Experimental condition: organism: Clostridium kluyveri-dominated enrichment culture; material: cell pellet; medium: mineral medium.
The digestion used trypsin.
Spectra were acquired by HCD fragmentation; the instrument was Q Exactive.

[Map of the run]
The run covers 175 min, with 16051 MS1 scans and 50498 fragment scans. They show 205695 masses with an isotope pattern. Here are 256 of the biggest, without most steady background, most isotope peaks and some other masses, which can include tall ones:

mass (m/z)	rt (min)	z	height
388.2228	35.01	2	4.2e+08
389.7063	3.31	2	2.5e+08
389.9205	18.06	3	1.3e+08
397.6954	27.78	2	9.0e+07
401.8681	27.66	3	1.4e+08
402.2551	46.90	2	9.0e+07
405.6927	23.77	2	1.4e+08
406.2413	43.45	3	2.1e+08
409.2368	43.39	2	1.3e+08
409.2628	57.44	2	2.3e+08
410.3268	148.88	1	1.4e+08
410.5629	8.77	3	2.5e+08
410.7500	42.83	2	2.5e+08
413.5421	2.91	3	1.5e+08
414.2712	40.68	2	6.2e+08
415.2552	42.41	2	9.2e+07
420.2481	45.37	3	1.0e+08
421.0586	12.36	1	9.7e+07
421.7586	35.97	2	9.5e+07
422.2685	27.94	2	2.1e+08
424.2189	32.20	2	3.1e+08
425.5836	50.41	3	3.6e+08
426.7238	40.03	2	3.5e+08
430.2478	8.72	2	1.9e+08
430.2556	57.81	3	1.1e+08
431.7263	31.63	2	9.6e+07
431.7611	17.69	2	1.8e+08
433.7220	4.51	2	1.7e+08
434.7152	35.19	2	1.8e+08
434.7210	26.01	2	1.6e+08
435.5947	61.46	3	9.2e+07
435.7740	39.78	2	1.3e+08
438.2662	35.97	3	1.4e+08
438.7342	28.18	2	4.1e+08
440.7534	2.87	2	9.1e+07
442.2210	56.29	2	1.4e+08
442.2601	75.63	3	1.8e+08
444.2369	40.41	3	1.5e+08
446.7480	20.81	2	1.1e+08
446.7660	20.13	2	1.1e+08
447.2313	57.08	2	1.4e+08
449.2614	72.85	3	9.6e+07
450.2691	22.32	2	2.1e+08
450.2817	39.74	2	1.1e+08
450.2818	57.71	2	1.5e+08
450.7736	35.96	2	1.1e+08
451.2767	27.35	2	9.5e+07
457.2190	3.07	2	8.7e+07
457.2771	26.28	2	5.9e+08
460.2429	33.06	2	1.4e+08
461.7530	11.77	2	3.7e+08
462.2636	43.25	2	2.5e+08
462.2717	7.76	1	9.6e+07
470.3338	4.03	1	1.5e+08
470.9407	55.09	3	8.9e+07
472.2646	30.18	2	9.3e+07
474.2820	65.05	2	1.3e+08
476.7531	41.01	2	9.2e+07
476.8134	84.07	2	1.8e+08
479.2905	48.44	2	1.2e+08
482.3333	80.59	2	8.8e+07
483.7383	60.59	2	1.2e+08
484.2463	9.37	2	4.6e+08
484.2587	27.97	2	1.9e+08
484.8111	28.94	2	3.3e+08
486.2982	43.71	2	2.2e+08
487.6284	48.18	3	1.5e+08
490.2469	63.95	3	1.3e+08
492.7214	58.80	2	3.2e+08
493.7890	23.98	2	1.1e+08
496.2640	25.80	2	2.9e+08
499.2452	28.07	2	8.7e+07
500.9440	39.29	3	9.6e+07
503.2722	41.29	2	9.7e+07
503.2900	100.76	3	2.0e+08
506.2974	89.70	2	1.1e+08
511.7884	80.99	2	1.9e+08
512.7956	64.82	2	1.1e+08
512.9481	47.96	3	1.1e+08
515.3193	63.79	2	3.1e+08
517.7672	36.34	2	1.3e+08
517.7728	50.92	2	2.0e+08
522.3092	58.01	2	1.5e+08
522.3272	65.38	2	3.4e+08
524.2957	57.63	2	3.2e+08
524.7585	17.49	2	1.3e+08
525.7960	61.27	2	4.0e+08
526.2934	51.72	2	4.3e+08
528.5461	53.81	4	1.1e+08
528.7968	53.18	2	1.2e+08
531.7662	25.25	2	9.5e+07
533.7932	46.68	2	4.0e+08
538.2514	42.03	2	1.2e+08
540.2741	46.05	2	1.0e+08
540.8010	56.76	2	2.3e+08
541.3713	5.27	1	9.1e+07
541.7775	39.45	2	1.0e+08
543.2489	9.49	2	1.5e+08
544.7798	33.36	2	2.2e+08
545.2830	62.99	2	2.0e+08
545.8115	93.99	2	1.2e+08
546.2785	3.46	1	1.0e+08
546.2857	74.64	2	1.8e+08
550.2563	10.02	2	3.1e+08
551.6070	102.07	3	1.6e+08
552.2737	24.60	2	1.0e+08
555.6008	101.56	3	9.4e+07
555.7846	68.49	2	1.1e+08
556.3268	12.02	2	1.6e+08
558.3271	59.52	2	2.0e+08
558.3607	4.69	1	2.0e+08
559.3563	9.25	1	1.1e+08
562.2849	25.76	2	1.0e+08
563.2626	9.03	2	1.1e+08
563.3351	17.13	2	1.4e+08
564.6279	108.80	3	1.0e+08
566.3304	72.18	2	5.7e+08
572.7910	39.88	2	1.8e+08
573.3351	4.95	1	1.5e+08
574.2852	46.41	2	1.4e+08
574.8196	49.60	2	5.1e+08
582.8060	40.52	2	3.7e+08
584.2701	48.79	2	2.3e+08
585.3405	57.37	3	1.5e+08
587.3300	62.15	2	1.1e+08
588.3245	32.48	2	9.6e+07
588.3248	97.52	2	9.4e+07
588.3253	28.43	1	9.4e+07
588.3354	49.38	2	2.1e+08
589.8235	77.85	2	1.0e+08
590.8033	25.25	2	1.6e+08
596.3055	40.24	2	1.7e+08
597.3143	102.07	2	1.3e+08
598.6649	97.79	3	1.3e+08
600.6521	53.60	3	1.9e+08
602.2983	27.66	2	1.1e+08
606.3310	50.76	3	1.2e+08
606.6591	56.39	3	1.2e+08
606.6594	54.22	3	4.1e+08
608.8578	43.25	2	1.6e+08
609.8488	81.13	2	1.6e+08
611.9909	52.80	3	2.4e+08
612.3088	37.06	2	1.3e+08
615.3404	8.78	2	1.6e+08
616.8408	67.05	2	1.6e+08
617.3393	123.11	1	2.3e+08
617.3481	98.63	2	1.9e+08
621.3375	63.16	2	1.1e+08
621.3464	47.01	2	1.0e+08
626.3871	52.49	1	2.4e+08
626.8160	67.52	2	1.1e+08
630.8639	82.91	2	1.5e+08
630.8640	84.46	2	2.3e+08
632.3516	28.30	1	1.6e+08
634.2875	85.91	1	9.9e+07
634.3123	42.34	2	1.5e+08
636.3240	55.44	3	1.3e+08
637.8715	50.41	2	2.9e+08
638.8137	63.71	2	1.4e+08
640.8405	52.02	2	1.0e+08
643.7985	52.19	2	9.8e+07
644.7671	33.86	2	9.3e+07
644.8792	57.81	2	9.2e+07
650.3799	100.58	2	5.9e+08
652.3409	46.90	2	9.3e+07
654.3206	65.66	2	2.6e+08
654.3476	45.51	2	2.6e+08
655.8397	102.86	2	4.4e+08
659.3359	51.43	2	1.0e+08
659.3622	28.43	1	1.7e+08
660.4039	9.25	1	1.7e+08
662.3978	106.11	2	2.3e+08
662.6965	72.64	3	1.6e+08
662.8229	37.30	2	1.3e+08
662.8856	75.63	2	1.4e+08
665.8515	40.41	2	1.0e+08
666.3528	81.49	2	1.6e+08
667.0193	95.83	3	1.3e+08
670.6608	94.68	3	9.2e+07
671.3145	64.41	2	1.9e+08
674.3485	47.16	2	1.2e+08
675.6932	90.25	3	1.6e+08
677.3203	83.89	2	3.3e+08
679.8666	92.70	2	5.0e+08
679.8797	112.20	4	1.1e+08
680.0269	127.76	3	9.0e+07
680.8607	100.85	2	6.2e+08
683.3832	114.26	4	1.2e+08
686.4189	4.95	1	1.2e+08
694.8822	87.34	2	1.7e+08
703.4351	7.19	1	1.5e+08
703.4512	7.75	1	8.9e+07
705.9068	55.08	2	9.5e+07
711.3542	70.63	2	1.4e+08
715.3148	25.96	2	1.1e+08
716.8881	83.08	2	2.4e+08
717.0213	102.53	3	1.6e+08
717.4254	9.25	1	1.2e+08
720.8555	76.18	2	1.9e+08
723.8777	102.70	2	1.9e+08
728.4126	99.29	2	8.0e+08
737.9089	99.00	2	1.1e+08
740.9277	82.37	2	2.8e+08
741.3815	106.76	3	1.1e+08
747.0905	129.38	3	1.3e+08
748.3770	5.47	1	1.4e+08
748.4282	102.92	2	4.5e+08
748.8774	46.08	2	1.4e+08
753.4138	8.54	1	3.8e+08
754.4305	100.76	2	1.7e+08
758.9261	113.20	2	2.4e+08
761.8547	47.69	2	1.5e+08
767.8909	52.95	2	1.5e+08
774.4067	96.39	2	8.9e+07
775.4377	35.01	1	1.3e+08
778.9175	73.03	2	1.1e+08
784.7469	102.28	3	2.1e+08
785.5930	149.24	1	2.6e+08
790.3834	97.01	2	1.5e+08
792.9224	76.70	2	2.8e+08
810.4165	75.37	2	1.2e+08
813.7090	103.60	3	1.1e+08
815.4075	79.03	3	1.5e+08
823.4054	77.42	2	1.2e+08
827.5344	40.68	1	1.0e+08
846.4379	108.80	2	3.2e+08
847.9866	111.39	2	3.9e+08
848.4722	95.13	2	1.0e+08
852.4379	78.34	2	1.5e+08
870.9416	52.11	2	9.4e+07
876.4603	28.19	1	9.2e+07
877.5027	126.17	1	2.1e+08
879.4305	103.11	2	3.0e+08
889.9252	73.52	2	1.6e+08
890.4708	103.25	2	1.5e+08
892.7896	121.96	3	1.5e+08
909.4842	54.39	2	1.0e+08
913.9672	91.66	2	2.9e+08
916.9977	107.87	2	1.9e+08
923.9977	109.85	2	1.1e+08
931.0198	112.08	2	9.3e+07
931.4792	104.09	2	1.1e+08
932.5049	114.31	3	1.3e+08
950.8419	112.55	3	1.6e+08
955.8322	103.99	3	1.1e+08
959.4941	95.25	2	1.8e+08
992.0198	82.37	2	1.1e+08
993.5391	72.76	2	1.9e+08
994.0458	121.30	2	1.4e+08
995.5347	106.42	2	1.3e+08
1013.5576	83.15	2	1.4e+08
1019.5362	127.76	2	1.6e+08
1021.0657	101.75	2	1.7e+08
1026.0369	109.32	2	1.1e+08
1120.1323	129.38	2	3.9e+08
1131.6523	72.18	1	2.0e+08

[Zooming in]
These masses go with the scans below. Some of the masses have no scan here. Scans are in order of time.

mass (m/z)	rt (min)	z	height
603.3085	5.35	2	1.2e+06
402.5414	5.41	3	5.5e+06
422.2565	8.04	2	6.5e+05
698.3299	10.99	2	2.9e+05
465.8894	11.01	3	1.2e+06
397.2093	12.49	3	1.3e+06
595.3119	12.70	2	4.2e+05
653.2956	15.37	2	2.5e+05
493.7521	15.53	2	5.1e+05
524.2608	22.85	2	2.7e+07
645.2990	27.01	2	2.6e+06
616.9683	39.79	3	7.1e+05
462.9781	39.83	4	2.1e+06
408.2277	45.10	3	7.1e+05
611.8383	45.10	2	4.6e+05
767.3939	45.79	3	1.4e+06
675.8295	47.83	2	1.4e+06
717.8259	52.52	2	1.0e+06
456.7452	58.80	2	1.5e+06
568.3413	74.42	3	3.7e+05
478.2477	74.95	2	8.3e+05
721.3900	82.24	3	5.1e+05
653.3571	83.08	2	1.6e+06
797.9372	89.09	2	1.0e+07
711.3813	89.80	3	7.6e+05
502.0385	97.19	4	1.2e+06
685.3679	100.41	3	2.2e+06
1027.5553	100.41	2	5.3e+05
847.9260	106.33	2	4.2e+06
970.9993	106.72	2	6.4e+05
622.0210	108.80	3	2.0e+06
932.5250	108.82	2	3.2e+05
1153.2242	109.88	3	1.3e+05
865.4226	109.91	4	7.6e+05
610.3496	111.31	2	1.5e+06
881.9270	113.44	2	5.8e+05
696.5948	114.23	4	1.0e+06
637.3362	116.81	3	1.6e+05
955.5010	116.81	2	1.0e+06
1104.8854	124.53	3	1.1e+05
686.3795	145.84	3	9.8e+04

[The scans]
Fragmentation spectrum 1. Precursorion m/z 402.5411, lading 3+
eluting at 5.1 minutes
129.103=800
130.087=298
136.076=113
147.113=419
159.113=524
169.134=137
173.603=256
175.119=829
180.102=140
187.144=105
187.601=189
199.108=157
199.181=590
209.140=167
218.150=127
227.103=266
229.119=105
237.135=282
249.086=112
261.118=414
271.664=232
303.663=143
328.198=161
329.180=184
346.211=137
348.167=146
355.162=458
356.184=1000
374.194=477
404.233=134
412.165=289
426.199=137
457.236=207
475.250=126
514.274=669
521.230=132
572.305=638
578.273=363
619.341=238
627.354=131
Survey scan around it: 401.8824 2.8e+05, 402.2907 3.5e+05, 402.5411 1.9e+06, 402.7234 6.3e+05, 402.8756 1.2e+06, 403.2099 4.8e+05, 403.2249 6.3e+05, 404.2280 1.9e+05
Assigned peaks: y1 at 147.113, y2 at 218.150, y3 at 346.211, y4 at 475.250, y5 at 572.305, b2 at 237.135, b3 at 374.194, b3^2+ at 187.601, b4 at 521.230, b4^2+ at 261.118, y1-H2O at 129.103, y1-NH3 at 130.087, y3-H2O at 328.198, y3-NH3 at 329.180, y4-H2O at 457.236, b3-H2O at 356.184, a2 at 209.140, int PEQ at 355.162, int PEQA at 426.199
Best match: HVHM[Oxidation]LPEQAK [0.99]

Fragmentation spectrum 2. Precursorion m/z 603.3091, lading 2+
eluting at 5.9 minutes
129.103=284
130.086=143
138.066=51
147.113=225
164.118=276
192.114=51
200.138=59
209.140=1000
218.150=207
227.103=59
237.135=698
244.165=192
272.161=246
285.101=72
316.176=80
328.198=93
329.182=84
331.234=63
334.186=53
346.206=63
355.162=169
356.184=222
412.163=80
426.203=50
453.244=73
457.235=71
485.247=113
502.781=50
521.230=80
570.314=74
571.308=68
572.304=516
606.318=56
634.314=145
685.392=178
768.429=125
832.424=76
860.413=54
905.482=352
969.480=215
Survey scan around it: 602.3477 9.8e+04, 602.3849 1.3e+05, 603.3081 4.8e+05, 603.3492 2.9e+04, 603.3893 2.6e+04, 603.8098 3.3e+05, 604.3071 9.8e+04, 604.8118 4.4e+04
Same neutral mass as scan 1, in a different charge state. The peaks in common include that scan's b2, b4, y1, y2, y3 and y5.
Assigned peaks: y1 at 147.113, y2 at 218.150, y3 at 346.206, y5 at 572.304, y6 at 685.392, y7 at 832.424, y8 at 969.480, y8^2+ at 485.247, b2 at 237.135, b4 at 521.230, b5 at 634.314, b7 at 860.413, y1-H2O at 129.103, y1-NH3 at 130.086, y2-H2O at 200.138, y3-H2O at 328.198, y3-NH3 at 329.182, y7-CH4SO at 768.429, y8-CH4SO at 905.482, y8-CH4SO^2+ at 453.244, b3-H2O at 356.184, b5-CH4SO at 570.314, a2 at 209.140, a5 at 606.318, p-CH4SO^2+ at 571.308, int PE at 227.103, int HM[Oxidation] at 285.101, int PEQ at 355.162
Best match: HVHM[Oxidation]LPEQAK [0.99]

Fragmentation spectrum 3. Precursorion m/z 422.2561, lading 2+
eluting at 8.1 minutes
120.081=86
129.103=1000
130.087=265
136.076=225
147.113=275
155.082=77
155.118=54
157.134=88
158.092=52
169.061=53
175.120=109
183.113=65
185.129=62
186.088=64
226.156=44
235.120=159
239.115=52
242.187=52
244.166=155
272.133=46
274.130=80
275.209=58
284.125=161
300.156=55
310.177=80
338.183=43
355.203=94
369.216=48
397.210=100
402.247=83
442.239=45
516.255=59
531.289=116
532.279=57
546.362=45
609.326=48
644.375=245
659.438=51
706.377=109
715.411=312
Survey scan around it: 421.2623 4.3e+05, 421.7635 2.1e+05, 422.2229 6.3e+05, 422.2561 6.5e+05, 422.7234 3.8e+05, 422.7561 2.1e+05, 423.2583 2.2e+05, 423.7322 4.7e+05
Assigned peaks: y1 at 175.120, y3 at 402.247, y4 at 531.289, y5 at 644.375, y6 at 715.411, y1-NH3 at 158.092, y2-NH3 at 272.133, b2-NH3 at 183.113
Best match: KALELNR [0.95]

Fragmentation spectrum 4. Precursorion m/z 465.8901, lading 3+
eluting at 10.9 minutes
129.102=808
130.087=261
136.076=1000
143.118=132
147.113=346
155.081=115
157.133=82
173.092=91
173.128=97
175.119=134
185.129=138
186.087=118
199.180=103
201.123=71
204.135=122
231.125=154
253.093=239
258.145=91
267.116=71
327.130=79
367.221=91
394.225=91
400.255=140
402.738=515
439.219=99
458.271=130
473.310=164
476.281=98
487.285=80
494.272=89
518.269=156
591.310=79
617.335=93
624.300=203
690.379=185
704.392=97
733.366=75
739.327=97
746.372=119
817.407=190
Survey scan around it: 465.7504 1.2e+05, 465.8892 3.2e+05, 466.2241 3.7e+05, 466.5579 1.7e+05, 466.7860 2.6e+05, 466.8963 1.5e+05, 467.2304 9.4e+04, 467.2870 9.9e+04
Assigned peaks: y1 at 147.113, y3 at 439.219, y5 at 624.300, y6 at 739.327, b4 at 494.272, y1-H2O at 129.102, y1-NH3 at 130.087, y2-H2O at 258.145, immonium Y at 136.076
Best match: LKHDYN[Deamidated]GQYEK [0.99]

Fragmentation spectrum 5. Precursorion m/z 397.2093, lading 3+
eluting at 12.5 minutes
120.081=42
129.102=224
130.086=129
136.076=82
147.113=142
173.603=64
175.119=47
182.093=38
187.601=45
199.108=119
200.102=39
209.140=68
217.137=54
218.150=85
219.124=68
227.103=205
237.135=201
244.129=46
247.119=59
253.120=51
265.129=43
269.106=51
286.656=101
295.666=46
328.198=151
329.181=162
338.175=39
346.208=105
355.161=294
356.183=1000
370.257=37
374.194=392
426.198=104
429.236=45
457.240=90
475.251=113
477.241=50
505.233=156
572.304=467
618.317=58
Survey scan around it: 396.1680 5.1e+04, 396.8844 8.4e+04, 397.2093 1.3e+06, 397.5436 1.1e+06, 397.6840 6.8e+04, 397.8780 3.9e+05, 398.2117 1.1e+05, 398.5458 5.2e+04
Relative to scan 1, the neutral mass is about 16.00 Da lighter. Recurring here: scan 1's b2, b3, b3^2+, y1, y2, y3, y4 and y5. Moved by the same mass, divided by the ion's charge: scan 1's b4 to 505.233, b4^2+ to 253.120.
Assigned peaks: y1 at 147.113, y2 at 218.150, y3 at 346.208, y4 at 475.251, y5 at 572.304, y5^2+ at 286.656, b2 at 237.135, b3 at 374.194, b3^2+ at 187.601, b4 at 505.233, b4^2+ at 253.120, b5 at 618.317, y1-H2O at 129.102, y1-NH3 at 130.086, y3-H2O at 328.198, y3-NH3 at 329.181, y4-H2O at 457.240, b2-H2O at 219.124, b3-H2O at 356.183, a2 at 209.140, a4 at 477.241, int PE-CO at 199.108, int QA at 200.102, int PE at 227.103, int HM at 269.106, int PEQ at 355.161, int PEQA at 426.198
Best match: HVHMLPEQAK [0.99]

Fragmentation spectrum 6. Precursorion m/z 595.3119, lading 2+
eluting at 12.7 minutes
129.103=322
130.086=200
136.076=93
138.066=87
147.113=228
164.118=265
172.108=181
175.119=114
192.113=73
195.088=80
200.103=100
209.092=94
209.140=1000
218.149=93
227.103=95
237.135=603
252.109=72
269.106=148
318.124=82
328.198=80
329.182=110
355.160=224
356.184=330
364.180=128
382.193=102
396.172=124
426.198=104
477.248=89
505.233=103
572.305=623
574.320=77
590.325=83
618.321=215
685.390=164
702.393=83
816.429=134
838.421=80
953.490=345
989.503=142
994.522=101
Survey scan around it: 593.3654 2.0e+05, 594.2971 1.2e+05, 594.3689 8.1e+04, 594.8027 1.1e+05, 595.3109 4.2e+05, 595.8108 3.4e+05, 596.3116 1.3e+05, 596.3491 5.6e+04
Same neutral mass as scan 5, in a different charge state and at about the same time. Recurring here: that scan's b2, b4, b5, y1, y2 and y5.
Assigned peaks: y1 at 147.113, y2 at 218.149, y5 at 572.305, y6 at 685.390, y7 at 816.429, y8 at 953.490, y8^2+ at 477.248, b2 at 237.135, b4 at 505.233, b5 at 618.321, y1-H2O at 129.103, y1-NH3 at 130.086, y3-H2O at 328.198, y3-NH3 at 329.182, b3-H2O at 356.184, a2 at 209.140, a5 at 590.325, int QA-CO at 172.108, int QA at 200.103, int PE-H2O at 209.092, int PE at 227.103, int HM at 269.106, int PEQ at 355.160, int HML at 382.193, int PEQA at 426.198
Best match: HVHMLPEQAK [0.99]

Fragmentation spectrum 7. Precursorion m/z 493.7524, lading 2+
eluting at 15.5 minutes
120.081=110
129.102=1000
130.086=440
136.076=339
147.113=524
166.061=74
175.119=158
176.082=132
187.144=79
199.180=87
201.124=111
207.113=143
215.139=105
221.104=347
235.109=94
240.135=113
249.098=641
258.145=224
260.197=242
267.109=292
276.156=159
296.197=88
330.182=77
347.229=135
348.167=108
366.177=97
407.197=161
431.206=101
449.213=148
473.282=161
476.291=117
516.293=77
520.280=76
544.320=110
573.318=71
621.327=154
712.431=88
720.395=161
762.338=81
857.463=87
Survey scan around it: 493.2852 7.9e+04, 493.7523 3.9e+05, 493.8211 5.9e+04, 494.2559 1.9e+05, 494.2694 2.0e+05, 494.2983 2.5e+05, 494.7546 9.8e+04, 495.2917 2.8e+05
Assigned peaks: y1 at 147.113, y2 at 276.156, y3 at 407.197, y4 at 520.280, y5 at 621.327, y6 at 720.395, y7 at 857.463, b2 at 267.109, b3 at 366.177, y1-H2O at 129.102, y1-NH3 at 130.086, y2-H2O at 258.145, b2-H2O at 249.098, b3-H2O at 348.167, b4-H2O at 449.213, int TL-CO at 187.144, int VT at 201.124, int TL at 215.139
Best match: EHVTLMEK [0.99]

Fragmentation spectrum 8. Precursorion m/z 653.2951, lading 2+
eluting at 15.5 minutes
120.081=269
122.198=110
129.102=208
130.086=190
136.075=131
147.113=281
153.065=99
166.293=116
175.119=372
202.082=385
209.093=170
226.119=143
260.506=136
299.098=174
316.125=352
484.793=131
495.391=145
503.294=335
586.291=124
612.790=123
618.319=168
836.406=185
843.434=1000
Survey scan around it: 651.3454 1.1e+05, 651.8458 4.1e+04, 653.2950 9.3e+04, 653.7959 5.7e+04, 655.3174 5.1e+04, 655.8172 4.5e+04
Assigned peaks: y1 at 175.119, y4 at 503.294, y5 at 618.319, y7 at 843.434, b2 at 202.082, b3 at 316.125, b3-NH3 at 299.098, int PQ at 226.119
Best match: SNNM[Oxidation]PQDTINR [0.99]

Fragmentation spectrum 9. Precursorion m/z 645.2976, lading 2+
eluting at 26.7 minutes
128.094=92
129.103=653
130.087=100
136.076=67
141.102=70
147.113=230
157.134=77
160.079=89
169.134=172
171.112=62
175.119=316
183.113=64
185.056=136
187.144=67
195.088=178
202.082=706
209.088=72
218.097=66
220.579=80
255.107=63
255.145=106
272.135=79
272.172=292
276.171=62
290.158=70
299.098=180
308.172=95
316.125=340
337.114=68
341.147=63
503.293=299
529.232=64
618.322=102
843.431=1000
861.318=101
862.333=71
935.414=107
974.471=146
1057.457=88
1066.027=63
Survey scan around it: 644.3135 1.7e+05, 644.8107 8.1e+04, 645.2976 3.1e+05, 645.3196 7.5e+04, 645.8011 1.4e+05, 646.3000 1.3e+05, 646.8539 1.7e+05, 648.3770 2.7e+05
Compared with scan 8, the neutral mass is about 16.00 Da lighter. Recurring here: that scan's b2, b3, y1, y4, y5 and y7.
Assigned peaks: y1 at 175.119, y4 at 503.293, y5 at 618.322, y7 at 843.431, y8 at 974.471, b2 at 202.082, b3 at 316.125, y2-NH3 at 272.135, b2-NH3 at 185.056, b3-NH3 at 299.098, int PQD at 341.147
Best match: SNNMPQDTINR [0.99]

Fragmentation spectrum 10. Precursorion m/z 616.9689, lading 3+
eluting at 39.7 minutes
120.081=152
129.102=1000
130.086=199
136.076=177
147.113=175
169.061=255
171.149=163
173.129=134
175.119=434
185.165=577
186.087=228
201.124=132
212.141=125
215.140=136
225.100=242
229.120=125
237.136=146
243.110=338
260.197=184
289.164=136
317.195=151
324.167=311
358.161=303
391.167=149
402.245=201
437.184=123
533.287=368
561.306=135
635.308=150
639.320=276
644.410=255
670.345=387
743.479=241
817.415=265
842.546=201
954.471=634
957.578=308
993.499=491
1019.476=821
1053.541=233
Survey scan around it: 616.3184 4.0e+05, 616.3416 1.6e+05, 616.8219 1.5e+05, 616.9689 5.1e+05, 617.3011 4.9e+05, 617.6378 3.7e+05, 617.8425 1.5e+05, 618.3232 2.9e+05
Assigned peaks: y1 at 175.119, y3 at 289.164, y4 at 402.245, y5 at 533.287, y6 at 670.345, y7 at 817.415, y8 at 954.471, y9 at 1053.541, y11^2+ at 639.320, b2-H2O at 169.061, int GGQ at 243.110, int VSH at 324.167, immonium F at 120.081
Best match: EGGQTVSHVHFHMLGGR [0.99]

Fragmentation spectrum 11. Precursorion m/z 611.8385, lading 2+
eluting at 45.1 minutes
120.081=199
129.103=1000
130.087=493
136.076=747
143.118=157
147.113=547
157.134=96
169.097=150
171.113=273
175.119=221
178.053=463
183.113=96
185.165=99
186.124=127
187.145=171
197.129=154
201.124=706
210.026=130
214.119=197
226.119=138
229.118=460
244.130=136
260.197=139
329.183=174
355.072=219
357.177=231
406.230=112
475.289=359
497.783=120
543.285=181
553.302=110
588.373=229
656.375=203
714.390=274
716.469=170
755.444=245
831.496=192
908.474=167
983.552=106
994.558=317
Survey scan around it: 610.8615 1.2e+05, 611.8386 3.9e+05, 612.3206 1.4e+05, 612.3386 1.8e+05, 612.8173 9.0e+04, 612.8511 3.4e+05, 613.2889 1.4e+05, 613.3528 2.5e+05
Assigned peaks: y1 at 147.113, y2 at 260.197, y5 at 475.289, y6 at 588.373, y7 at 716.469, y8 at 831.496, y9 at 994.558, y9^2+ at 497.783, b2 at 229.118, y1-H2O at 129.103, y1-NH3 at 130.087, y10-H2O^2+ at 553.302, a2 at 201.124, int DK at 244.130, int ISGA at 329.183, immonium Y at 136.076
Best match: VEYDKISGALK [0.99]

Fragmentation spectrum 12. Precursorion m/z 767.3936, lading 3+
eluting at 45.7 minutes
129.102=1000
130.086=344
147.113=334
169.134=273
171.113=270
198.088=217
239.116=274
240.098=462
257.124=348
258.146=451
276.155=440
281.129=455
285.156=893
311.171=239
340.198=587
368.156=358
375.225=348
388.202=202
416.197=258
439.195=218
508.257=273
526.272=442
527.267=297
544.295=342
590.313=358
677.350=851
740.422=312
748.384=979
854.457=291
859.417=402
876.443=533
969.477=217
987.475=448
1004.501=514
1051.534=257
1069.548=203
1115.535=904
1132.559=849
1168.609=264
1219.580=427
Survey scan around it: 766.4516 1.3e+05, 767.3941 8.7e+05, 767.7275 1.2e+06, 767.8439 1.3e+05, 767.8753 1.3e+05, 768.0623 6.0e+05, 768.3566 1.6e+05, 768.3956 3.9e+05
Assigned peaks: y1 at 147.113, y2 at 276.155, y3 at 375.225, y5 at 590.313, y6 at 677.350, y7 at 748.384, y8 at 876.443, y9 at 1004.501, y10 at 1132.559, b2 at 171.113, b3 at 285.156, b4 at 416.197, b5 at 544.295, b7 at 740.422, b8 at 854.457, b10 at 1069.548, b11 at 1168.609, y1-H2O at 129.102, y1-NH3 at 130.086, y2-H2O at 258.146, y8-NH3 at 859.417, y9-NH3 at 987.475, y10-NH3 at 1115.535, b5-NH3 at 527.267, b10-H2O at 1051.534, a4 at 388.202, int QQ at 257.124, int PVN at 311.171
Best match: LGNMKPVNNTVQQQASNTVEK [0.99]

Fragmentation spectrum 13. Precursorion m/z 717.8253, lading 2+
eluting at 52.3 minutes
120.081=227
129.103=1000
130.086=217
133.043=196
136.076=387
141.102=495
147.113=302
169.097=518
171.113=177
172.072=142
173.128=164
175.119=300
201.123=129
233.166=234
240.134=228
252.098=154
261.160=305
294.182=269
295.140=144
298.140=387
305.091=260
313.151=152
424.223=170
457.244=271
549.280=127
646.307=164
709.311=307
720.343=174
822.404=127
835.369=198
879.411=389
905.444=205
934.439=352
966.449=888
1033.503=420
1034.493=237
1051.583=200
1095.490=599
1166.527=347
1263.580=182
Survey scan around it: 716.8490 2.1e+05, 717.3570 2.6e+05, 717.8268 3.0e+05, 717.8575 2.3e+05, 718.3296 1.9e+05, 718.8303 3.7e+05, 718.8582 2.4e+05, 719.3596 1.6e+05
Assigned peaks: y1 at 175.119, y4 at 549.280, y5 at 709.311, y7 at 879.411, y8 at 966.449, y9 at 1095.490, y10 at 1166.527, y11 at 1263.580, b2 at 172.072, b3-NH3 at 252.098, int PAE at 298.140, immonium C(cam) at 133.043
Best match: GNPAESGLC[Carbamidomethyl]TLC[Carbamidomethyl]R [0.99]

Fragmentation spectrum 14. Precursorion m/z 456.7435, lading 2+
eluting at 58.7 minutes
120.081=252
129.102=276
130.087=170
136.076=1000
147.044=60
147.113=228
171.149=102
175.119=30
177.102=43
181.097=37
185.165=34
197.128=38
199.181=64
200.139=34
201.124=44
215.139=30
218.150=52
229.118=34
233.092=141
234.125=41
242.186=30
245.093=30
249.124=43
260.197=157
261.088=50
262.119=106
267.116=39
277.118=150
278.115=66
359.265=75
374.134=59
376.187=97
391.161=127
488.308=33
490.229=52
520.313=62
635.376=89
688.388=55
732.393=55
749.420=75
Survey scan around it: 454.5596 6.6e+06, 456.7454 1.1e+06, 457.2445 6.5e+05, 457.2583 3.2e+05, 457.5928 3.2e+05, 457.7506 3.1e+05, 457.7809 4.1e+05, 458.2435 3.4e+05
Assigned peaks: y1 at 147.113, y2 at 260.197, y3 at 359.265, y4 at 488.308, y5 at 635.376, y6 at 749.420, b2 at 278.115, y1-H2O at 129.102, y1-NH3 at 130.087, y2-H2O at 242.186, y6-NH3 at 732.393, b2-NH3 at 261.088, int EV-CO at 201.124, int EV at 229.118, int NF-CO at 234.125, int FE-CO at 249.124, int NF at 262.119, int FE at 277.118, int FEV at 376.187, int NFE at 391.161, int NFEV at 490.229, immonium F at 120.081, immonium Y at 136.076
Best match: YNFEVIK [0.99]

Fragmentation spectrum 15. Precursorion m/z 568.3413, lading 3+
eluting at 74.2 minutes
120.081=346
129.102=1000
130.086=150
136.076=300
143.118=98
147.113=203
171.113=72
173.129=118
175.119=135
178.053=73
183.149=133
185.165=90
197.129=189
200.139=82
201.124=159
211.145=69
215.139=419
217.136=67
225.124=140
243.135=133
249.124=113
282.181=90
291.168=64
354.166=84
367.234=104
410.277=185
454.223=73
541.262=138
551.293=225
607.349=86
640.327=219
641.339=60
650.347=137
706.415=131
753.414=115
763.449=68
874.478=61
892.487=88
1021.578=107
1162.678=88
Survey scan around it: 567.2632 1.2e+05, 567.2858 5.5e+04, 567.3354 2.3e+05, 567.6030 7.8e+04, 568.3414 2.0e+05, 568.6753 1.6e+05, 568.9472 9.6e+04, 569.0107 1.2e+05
Assigned peaks: y1 at 147.113, y3 at 291.168, y4 at 454.223, y5 at 541.262, y6 at 640.327, y7 at 753.414, y11 at 1162.678, b2 at 243.135, y1-H2O at 129.102, y1-NH3 at 130.086, b2-H2O at 225.124, b7-H2O^2+ at 367.234, a2 at 215.139, int PLA at 282.181, int KPLA at 410.277, immonium Y at 136.076
Best match: ELGIKPLAKIVSYGSK [0.99]

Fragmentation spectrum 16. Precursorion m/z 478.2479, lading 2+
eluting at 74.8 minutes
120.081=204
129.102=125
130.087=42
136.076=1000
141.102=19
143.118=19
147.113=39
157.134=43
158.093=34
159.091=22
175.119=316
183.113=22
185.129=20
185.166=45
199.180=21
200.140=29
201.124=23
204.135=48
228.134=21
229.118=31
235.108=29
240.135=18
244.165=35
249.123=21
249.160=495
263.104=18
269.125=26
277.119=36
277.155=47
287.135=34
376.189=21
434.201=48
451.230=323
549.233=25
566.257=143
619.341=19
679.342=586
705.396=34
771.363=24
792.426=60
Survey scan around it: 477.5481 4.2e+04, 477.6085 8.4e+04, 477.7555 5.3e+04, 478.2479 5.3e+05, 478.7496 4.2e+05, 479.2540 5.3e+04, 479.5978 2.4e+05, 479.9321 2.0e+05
Assigned peaks: y1 at 175.119, y3 at 451.230, y4 at 566.257, y5 at 679.342, y6 at 792.426, b2 at 277.155, y1-NH3 at 158.093, y2-NH3 at 287.135, y3-NH3 at 434.201, y4-NH3 at 549.233, a2 at 249.160, int LD-CO at 201.124, int LD at 229.118, int DF-CO at 235.108, int FE-CO at 249.123, int DF at 263.104, int FE at 277.119, int LDF at 376.189, immonium F at 120.081, immonium Y at 136.076
Best match: YILDFER [0.98]

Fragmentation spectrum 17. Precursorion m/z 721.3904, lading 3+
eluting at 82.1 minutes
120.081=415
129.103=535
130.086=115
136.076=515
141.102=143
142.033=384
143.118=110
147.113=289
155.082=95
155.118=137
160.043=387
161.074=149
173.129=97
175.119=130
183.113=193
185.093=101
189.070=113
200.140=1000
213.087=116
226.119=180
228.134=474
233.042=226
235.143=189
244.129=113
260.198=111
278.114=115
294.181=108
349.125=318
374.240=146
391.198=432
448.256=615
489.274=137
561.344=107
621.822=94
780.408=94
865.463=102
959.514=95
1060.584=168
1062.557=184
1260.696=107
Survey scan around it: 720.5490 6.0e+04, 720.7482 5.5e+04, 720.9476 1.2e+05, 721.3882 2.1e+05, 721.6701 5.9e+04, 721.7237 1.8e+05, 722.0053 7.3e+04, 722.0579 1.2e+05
Assigned peaks: y1 at 147.113, y2 at 260.198, y3 at 374.240, y4 at 489.274, y9 at 1060.584, y11 at 1260.696, y15^2+ at 780.408, b2 at 228.134, b3 at 391.198, y1-H2O at 129.103, y1-NH3 at 130.086, y18-NH3^2+ at 959.514, a2 at 200.140, immonium Y at 136.076
Best match: NIYVIGGNASISQSIRN[Deamidated]NLK [0.75]; NIYVIGGNASISQSIRNN[Deamidated]LK [0.10]
Positional isomers that this scan does not fully resolve.

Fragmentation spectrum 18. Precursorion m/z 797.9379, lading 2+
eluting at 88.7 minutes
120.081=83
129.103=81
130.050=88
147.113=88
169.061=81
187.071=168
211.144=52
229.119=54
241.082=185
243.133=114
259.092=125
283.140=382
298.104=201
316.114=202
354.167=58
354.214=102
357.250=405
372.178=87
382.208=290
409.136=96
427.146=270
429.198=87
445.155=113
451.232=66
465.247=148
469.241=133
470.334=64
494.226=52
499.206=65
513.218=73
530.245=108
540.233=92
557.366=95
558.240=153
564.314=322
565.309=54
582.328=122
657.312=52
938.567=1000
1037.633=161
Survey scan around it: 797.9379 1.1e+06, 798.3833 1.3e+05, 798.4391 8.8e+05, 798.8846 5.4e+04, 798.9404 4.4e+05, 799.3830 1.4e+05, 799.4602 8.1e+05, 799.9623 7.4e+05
Assigned peaks: y1 at 147.113, y3 at 357.250, y4 at 470.334, y5 at 557.366, y9 at 938.567, y10 at 1037.633, b2 at 187.071, b3 at 316.114, b4 at 445.155, b5 at 558.240, b6 at 657.312, y1-H2O at 129.103, b2-H2O at 169.061, b3-H2O at 298.104, b4-H2O at 427.146, b5-H2O at 540.233, a5 at 530.245, int IP at 211.144, int EE-H2O at 241.082, int EL at 243.133, int EE at 259.092, int PGQ at 283.140, int EEL-H2O at 354.167, int EEL at 372.178, int VPGQ at 382.208, int GEEL at 429.198, int PGQVS at 469.241, int PGQVSI at 582.328
Best match: EGEELVPGQVSIPLK [0.99]

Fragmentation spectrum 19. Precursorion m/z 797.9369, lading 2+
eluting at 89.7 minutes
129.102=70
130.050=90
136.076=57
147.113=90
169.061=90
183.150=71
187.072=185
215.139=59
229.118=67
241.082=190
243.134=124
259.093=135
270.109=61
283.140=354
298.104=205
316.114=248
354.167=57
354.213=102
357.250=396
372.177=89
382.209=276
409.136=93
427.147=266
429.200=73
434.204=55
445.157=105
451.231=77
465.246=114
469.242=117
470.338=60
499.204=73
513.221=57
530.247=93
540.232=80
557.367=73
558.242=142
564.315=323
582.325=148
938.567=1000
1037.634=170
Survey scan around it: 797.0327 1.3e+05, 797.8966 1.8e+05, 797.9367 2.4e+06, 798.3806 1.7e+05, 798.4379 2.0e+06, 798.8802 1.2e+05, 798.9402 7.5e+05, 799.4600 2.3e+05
The same precursor as scan 18. Shared peaks include that scan's b4, b5, y1, y3, y4, y5, y9 and y10.
Assigned peaks: y1 at 147.113, y3 at 357.250, y4 at 470.338, y5 at 557.367, y9 at 938.567, y10 at 1037.634, b2 at 187.072, b3 at 316.114, b4 at 445.157, b5 at 558.242, y1-H2O at 129.102, b2-H2O at 169.061, b3-H2O at 298.104, b4-H2O at 427.147, b5-H2O at 540.232, a5 at 530.247, int EL-CO at 215.139, int EE-H2O at 241.082, int EL at 243.134, int EE at 259.093, int PGQ at 283.140, int EEL-H2O at 354.167, int EEL at 372.177, int VPGQ at 382.209, int GEEL at 429.200, int PGQVS at 469.242, int PGQVSI at 582.325
Best match: EGEELVPGQVSIPLK [0.99]

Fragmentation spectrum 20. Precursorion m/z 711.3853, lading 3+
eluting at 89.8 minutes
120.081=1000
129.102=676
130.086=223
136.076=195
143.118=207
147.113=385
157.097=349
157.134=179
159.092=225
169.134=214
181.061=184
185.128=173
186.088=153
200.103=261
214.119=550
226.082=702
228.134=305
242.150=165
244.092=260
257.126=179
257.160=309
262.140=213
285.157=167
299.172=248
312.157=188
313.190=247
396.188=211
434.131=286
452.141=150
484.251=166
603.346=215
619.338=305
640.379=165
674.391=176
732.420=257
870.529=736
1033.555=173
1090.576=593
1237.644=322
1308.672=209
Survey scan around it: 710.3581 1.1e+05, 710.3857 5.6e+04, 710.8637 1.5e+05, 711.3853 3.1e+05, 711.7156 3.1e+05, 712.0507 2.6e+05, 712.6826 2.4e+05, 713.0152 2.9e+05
Assigned peaks: y1 at 147.113, y2 at 262.140, y5 at 603.346, y9 at 1033.555, y10 at 1090.576, y11 at 1237.644, y12 at 1308.672, b2 at 157.097, b3 at 214.119, b4 at 285.157, b6 at 484.251, y1-NH3 at 130.086, b5-NH3 at 396.188, a2 at 129.102, a4 at 257.160, int AL-CO at 157.134, int AL at 185.128, int GGA at 186.088, int AQ at 200.103, int IN at 228.134, int GAL at 242.150, int GAQ at 257.126, int QAV at 299.172, int GALA at 313.190, immonium F at 120.081
Best match: VGGAQAVGALAFGTESINKVDK [0.99]

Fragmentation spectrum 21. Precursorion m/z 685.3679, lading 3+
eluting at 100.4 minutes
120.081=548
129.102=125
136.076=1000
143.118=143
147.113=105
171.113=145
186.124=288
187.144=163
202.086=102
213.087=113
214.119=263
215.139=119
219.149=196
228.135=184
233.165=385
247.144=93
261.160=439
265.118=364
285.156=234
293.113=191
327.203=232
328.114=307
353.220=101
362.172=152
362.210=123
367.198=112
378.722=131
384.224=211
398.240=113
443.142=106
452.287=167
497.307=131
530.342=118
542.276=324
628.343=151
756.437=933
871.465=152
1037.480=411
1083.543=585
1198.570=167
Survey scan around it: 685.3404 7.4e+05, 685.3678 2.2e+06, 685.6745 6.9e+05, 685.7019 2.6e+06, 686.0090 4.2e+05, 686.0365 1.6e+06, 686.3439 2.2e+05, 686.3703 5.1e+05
Assigned peaks: y1 at 147.113, y4 at 530.342, y6 at 756.437, y6^2+ at 378.722, y7 at 871.465, y9 at 1083.543, y9^2+ at 542.276, y10 at 1198.570, b2 at 171.113, b4 at 398.240, b5 at 497.307, y1-H2O at 129.102, a2 at 143.118, int GIN at 285.156, int INV at 327.203, int DPD at 328.114, int FVD at 362.172, int GINV at 384.224, int DPDD at 443.142, immonium F at 120.081
Best match: LGINVIFVDPDDPENIRK [0.99]

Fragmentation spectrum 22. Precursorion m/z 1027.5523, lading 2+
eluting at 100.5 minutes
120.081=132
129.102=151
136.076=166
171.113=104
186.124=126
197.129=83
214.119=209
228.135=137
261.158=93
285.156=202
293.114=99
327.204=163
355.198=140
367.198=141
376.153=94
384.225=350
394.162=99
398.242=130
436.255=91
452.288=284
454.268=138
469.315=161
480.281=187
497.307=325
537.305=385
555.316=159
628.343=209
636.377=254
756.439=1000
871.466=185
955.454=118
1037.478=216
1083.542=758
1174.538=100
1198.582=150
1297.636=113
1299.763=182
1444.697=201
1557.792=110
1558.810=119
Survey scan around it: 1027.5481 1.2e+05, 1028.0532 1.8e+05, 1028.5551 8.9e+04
Same neutral mass as scan 21, at another charge and at about the same time. Shared peaks include scan 21's b2, b4, b5, y6, y7, y9 and y10.
Assigned peaks: y6 at 756.439, y7 at 871.466, y9 at 1083.542, y10 at 1198.582, y11 at 1297.636, y12 at 1444.697, y13 at 1557.792, b2 at 171.113, b4 at 398.242, b5 at 497.307, y1-H2O at 129.102, b5-NH3 at 480.281, a5 at 469.315, int NV-CO at 186.124, int NV at 214.119, int IN at 228.135, int IF at 261.158, int GIN at 285.156, int INV at 327.204, int GINV at 384.225, immonium F at 120.081
Best match: LGINVIFVDPDDPENIRK [0.99]

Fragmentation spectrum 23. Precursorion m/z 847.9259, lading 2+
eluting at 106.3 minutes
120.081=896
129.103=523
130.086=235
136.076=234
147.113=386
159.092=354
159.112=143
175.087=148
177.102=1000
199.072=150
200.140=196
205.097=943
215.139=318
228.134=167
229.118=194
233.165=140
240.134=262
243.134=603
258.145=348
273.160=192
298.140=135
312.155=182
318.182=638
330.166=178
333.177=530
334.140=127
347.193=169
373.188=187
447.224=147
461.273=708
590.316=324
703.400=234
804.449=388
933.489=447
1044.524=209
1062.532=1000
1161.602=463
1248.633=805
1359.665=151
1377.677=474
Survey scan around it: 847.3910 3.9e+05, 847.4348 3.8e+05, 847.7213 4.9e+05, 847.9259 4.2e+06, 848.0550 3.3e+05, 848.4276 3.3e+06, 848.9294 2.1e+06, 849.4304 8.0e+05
Assigned peaks: y1 at 147.113, y3 at 333.177, y4 at 461.273, y5 at 590.316, y6 at 703.400, y7 at 804.449, y8 at 933.489, y9 at 1062.532, y10 at 1161.602, y11 at 1248.633, y12 at 1377.677, b2 at 205.097, b3 at 318.182, b4 at 447.224, y1-H2O at 129.103, y1-NH3 at 130.086, y2-H2O at 258.145, y9-H2O at 1044.524, y12-H2O at 1359.665, a2 at 177.102, int TL at 215.139, int VE at 229.118, int IE at 243.134, int IES-H2O at 312.155, int IES at 330.166, immonium F at 120.081
Best match: GFIESVEETLEKGEK [0.99]

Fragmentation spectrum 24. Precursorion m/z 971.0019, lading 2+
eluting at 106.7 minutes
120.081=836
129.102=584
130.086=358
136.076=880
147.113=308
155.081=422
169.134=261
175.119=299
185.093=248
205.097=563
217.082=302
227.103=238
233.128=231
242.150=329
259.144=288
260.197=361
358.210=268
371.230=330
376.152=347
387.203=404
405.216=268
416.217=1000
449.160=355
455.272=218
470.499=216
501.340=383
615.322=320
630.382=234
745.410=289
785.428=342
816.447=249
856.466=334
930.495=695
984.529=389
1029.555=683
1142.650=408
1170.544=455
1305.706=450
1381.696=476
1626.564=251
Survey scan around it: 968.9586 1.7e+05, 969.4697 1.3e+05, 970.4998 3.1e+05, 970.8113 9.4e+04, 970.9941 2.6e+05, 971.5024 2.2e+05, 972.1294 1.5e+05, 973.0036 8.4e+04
Assigned peaks: y1 at 147.113, y2 at 260.197, y4 at 501.340, y5 at 630.382, y6 at 745.410, y7 at 816.447, y8 at 930.495, y9 at 1029.555, y10 at 1142.650, y11 at 1305.706, b2 at 205.097, b4 at 405.216, y1-H2O at 129.102, y1-NH3 at 130.086, y3-NH3 at 371.230, b4-H2O at 387.203, int LQ at 242.150, immonium F at 120.081, immonium Y at 136.076
Best match: FGVTTEYLVNADELQIK selected as M+1 [0.99]

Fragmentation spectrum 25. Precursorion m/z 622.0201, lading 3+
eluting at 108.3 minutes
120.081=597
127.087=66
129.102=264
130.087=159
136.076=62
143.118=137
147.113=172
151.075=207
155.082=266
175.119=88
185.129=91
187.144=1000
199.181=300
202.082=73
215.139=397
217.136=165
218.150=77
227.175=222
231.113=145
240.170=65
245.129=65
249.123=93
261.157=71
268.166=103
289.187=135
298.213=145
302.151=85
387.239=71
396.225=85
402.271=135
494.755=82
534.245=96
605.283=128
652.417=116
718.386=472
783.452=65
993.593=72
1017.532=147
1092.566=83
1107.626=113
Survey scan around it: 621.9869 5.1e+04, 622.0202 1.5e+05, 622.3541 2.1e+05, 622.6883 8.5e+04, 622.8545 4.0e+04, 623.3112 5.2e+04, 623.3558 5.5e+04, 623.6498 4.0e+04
Assigned peaks: y1 at 147.113, y2 at 218.150, y3 at 289.187, y4 at 402.271, y6 at 652.417, y7 at 783.452, y9 at 993.593, y11 at 1107.626, b2 at 215.139, y1-H2O at 129.102, y1-NH3 at 130.087, a2 at 187.144, int PG-CO at 127.087, int PG at 155.082, int IA at 185.129, int II-CO at 199.181, int II at 227.175, int FP at 245.129, int PGI at 268.166, int IIA at 298.213, int FPG at 302.151, int PGIQ at 396.225, immonium F at 120.081
Best match: TIFPGIQGGPLMHIIAAK [0.99]

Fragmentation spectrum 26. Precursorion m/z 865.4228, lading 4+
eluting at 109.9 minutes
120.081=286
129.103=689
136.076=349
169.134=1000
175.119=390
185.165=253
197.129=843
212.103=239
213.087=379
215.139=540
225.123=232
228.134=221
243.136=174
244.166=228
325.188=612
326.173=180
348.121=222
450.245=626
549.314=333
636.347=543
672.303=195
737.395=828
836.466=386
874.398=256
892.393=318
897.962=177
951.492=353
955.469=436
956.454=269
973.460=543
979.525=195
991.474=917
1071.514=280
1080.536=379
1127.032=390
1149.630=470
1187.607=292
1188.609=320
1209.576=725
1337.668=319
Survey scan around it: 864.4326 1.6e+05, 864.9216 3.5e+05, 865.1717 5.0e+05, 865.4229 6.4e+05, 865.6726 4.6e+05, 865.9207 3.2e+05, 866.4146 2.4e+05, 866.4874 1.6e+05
Assigned peaks: y1 at 175.119, y3 at 450.245, y4 at 549.314, y5 at 636.347, y6 at 737.395, y7 at 836.466, y8 at 951.492, y9 at 1080.536, y10 at 1209.576, y11 at 1337.668, y15^2+ at 897.962, y16^2+ at 955.469, y18^2+ at 1071.514, b2 at 243.136, b8 at 991.474, b10 at 1187.607, b22^3+ at 874.398, y19-NH3^2+ at 1127.032, b2-H2O at 225.123, b8-H2O at 973.460, a2 at 215.139, int VP-CO at 169.134, int VP at 197.129, int VQ at 228.134, int PVQ at 325.188, int TMD at 348.121, int PVQTMD at 672.303, immonium F at 120.081, immonium Y at 136.076, b10 isotope at 1188.609
Best match: ELENKYDVPVQTMDVLNMKEEDVTSVFQR selected as M+2 [0.98]

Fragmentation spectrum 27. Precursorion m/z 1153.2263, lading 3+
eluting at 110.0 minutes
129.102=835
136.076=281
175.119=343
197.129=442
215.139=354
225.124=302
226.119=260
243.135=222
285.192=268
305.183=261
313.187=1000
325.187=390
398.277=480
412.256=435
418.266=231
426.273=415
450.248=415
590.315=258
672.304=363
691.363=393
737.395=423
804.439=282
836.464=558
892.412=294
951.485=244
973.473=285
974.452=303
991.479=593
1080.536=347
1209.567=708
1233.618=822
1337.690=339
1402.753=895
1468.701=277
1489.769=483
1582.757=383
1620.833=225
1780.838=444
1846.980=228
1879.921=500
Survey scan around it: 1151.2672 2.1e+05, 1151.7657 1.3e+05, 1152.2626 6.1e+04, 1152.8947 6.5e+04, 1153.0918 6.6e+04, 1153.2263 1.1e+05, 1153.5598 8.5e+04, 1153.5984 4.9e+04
Assigned peaks: y1 at 175.119, y3 at 450.248, y6 at 737.395, y7 at 836.464, y8 at 951.485, y9 at 1080.536, y10 at 1209.567, y11 at 1337.690, y12 at 1468.701, y13 at 1582.757, y21^2+ at 1233.618, b2 at 243.135, b7 at 892.412, b8 at 991.479, b2-H2O at 225.124, b8-H2O at 973.473, b8-NH3 at 974.452, a2 at 215.139, int VP at 197.129, int PVQ at 325.187, int PVQTMD at 672.304, immonium Y at 136.076
Best match: ELENKYDVPVQTMDVLNMKEEDVTSVFQR selected as M+1 [0.90]

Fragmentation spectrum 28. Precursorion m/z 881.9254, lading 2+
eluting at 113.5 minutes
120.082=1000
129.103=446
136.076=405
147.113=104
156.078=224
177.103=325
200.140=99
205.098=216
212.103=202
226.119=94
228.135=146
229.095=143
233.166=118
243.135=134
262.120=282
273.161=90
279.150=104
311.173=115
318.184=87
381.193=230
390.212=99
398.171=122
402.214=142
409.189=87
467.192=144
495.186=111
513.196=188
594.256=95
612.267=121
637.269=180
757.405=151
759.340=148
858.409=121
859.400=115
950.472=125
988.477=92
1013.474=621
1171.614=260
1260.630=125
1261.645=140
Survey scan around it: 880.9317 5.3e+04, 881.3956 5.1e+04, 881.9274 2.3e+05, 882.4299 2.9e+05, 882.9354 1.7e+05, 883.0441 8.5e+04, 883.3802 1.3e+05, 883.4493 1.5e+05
Assigned peaks: y1 at 156.078, y3 at 402.214, y7 at 859.400, y9 at 1013.474, b2 at 205.098, b3 at 262.120, b4 at 409.189, a2 at 177.103, a4 at 381.193, int GFI at 318.184, int PGEN at 398.171, int PGEND at 513.196, int PGENDV at 612.267, immonium F at 120.082
Best match: GFGFIEVPGENDVFVH [0.85]

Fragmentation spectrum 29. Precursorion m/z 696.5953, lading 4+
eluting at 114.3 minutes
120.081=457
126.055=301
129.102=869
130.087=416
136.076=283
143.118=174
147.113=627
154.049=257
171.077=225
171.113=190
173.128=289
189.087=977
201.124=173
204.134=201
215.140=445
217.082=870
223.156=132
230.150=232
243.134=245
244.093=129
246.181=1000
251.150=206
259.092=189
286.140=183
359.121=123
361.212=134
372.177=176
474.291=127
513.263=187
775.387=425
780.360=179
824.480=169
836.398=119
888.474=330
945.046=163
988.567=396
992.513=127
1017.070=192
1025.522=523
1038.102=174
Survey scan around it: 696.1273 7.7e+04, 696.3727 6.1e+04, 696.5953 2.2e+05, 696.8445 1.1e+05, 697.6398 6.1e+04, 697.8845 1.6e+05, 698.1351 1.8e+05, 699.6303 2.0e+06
Assigned peaks: y1 at 147.113, y2 at 246.181, y3 at 361.212, y4 at 474.291, y7 at 775.387, y8 at 888.474, y9 at 1025.522, y9^2+ at 513.263, b2 at 217.082, y1-H2O at 129.102, y1-NH3 at 130.087, a2 at 189.087, int IG-CO at 143.118, int IG at 171.113, int IT at 215.140, int IH-CO at 223.156, int TK at 230.150, int EI at 243.134, int IH at 251.150, int EE at 259.092, int IGD at 286.140, int EDN at 359.121, int LEE at 372.177
Best match: SEITKEEDNNLEELIHIGDELDVK selected as M+1 [0.75]; SEITKEEDN[Deamidated]NLEELIHIGDELDVK [0.05]; SEITKEEDNN[Deamidated]LEELIHIGDELDVK [0.05]
A deamidated peptide is hard to tell from a heavier isotope of the unmodified one.

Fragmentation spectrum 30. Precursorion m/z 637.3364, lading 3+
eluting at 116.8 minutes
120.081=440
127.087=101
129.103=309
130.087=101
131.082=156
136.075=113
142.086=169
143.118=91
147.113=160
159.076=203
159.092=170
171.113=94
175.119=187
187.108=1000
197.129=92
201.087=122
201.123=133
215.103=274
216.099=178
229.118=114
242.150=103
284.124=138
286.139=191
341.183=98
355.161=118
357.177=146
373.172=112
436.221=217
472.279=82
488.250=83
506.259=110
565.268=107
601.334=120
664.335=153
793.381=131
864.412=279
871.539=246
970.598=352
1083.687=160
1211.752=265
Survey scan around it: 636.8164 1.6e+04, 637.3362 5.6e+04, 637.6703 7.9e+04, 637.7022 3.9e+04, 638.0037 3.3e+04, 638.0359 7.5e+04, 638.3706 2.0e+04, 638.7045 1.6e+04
Assigned peaks: y1 at 147.113, y4 at 436.221, y5 at 565.268, y6 at 664.335, y7 at 793.381, y8 at 864.412, b5 at 506.259, y1-H2O at 129.103, y1-NH3 at 130.087, b5-H2O at 488.250, b6-H2O at 601.334, int TGG at 216.099, int GVAE at 357.177, immonium F at 120.081
Best match: FSGTLIITGGVAEVESAMK [0.90]

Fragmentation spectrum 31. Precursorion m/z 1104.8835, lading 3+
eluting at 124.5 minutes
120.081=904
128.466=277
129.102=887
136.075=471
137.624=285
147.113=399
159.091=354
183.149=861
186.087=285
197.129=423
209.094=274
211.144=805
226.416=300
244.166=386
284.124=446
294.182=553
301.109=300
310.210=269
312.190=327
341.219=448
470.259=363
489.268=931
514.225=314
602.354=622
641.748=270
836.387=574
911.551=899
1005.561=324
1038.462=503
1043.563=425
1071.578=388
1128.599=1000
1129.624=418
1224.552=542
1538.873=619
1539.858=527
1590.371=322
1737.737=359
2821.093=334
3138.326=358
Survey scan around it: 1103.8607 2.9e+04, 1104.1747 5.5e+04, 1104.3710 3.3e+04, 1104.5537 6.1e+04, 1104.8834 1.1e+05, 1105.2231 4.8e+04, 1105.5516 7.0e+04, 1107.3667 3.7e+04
Assigned peaks: y1 at 147.113, y5 at 489.268, y6 at 602.354, y9 at 911.551, y10 at 1071.578, y11 at 1128.599, y15 at 1538.873, b2 at 186.087, b9 at 1038.462, b10 at 1224.552, y1-H2O at 129.102, int TPL-H2O at 294.182, int PVI at 310.210, int TPL at 312.190, immonium F at 120.081, immonium W at 159.091
Best match: NALEHLEC[Carbamidomethyl]AWENGFTPLTVGC[Carbamidomethyl]PVIIGDGLK selected as M+2 [0.80]; NALEHLEC[Carbamidomethyl]AWEN[Deamidated]GFTPLTVGC[Carbamidomethyl]PVIIGDGLK selected as M+1 [0.10]
A deamidated peptide is hard to tell from a heavier isotope of the unmodified one.

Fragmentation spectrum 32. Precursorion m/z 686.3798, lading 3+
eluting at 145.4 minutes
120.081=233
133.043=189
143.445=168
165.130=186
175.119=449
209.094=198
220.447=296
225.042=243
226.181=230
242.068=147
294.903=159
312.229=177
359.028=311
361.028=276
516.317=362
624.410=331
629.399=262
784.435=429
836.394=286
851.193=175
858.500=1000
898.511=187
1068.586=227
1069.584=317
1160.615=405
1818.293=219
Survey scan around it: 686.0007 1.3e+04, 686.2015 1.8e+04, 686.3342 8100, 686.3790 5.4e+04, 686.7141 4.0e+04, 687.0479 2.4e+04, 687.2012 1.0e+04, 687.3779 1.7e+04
Assigned peaks: -
Best match: not identified

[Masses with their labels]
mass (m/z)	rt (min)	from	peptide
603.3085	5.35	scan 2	HVHM[Oxidation]LPEQAK
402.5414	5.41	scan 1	HVHM[Oxidation]LPEQAK
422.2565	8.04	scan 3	KALELNR
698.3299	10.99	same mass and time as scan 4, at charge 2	LKHDYN[Deamidated]GQYEK
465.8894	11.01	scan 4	LKHDYN[Deamidated]GQYEK
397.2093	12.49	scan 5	HVHMLPEQAK
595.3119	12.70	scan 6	HVHMLPEQAK
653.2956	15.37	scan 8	SNNM[Oxidation]PQDTINR
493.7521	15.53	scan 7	EHVTLMEK
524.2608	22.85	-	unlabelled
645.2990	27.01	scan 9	SNNMPQDTINR
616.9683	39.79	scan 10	EGGQTVSHVHFHMLGGR
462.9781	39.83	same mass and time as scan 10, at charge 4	EGGQTVSHVHFHMLGGR
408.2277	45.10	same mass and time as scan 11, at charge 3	VEYDKISGALK
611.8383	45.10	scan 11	VEYDKISGALK
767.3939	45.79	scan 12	LGNMKPVNNTVQQQASNTVEK
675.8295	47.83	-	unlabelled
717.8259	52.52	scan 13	GNPAESGLC[Carbamidomethyl]TLC[Carbamidomethyl]R
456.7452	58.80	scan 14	YNFEVIK
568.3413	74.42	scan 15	ELGIKPLAKIVSYGSK
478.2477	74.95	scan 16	YILDFER
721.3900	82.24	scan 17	NIYVIGGNASISQSIRN[Deamidated]NLK (site uncertain)
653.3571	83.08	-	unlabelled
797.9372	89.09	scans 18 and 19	EGEELVPGQVSIPLK
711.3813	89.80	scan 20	VGGAQAVGALAFGTESINKVDK
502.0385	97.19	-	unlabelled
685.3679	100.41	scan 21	LGINVIFVDPDDPENIRK
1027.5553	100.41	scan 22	LGINVIFVDPDDPENIRK
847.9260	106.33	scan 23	GFIESVEETLEKGEK
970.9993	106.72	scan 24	FGVTTEYLVNADELQIK selected as M+1
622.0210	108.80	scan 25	TIFPGIQGGPLMHIIAAK
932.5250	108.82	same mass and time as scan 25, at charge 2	TIFPGIQGGPLMHIIAAK
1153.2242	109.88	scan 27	ELENKYDVPVQTMDVLNMKEEDVTSVFQR selected as M+1
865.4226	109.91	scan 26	ELENKYDVPVQTMDVLNMKEEDVTSVFQR selected as M+2
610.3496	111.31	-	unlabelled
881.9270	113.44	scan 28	GFGFIEVPGENDVFVH
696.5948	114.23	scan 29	SEITKEEDNNLEELIHIGDELDVK selected as M+1 (uncertain)
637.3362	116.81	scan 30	FSGTLIITGGVAEVESAMK
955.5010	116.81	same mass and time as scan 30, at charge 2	FSGTLIITGGVAEVESAMK
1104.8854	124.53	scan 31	NALEHLEC[Carbamidomethyl]AWENGFTPLTVGC[Carbamidomethyl]PVIIGDGLK selected as M+2 (uncertain)
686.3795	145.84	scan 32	unlabelled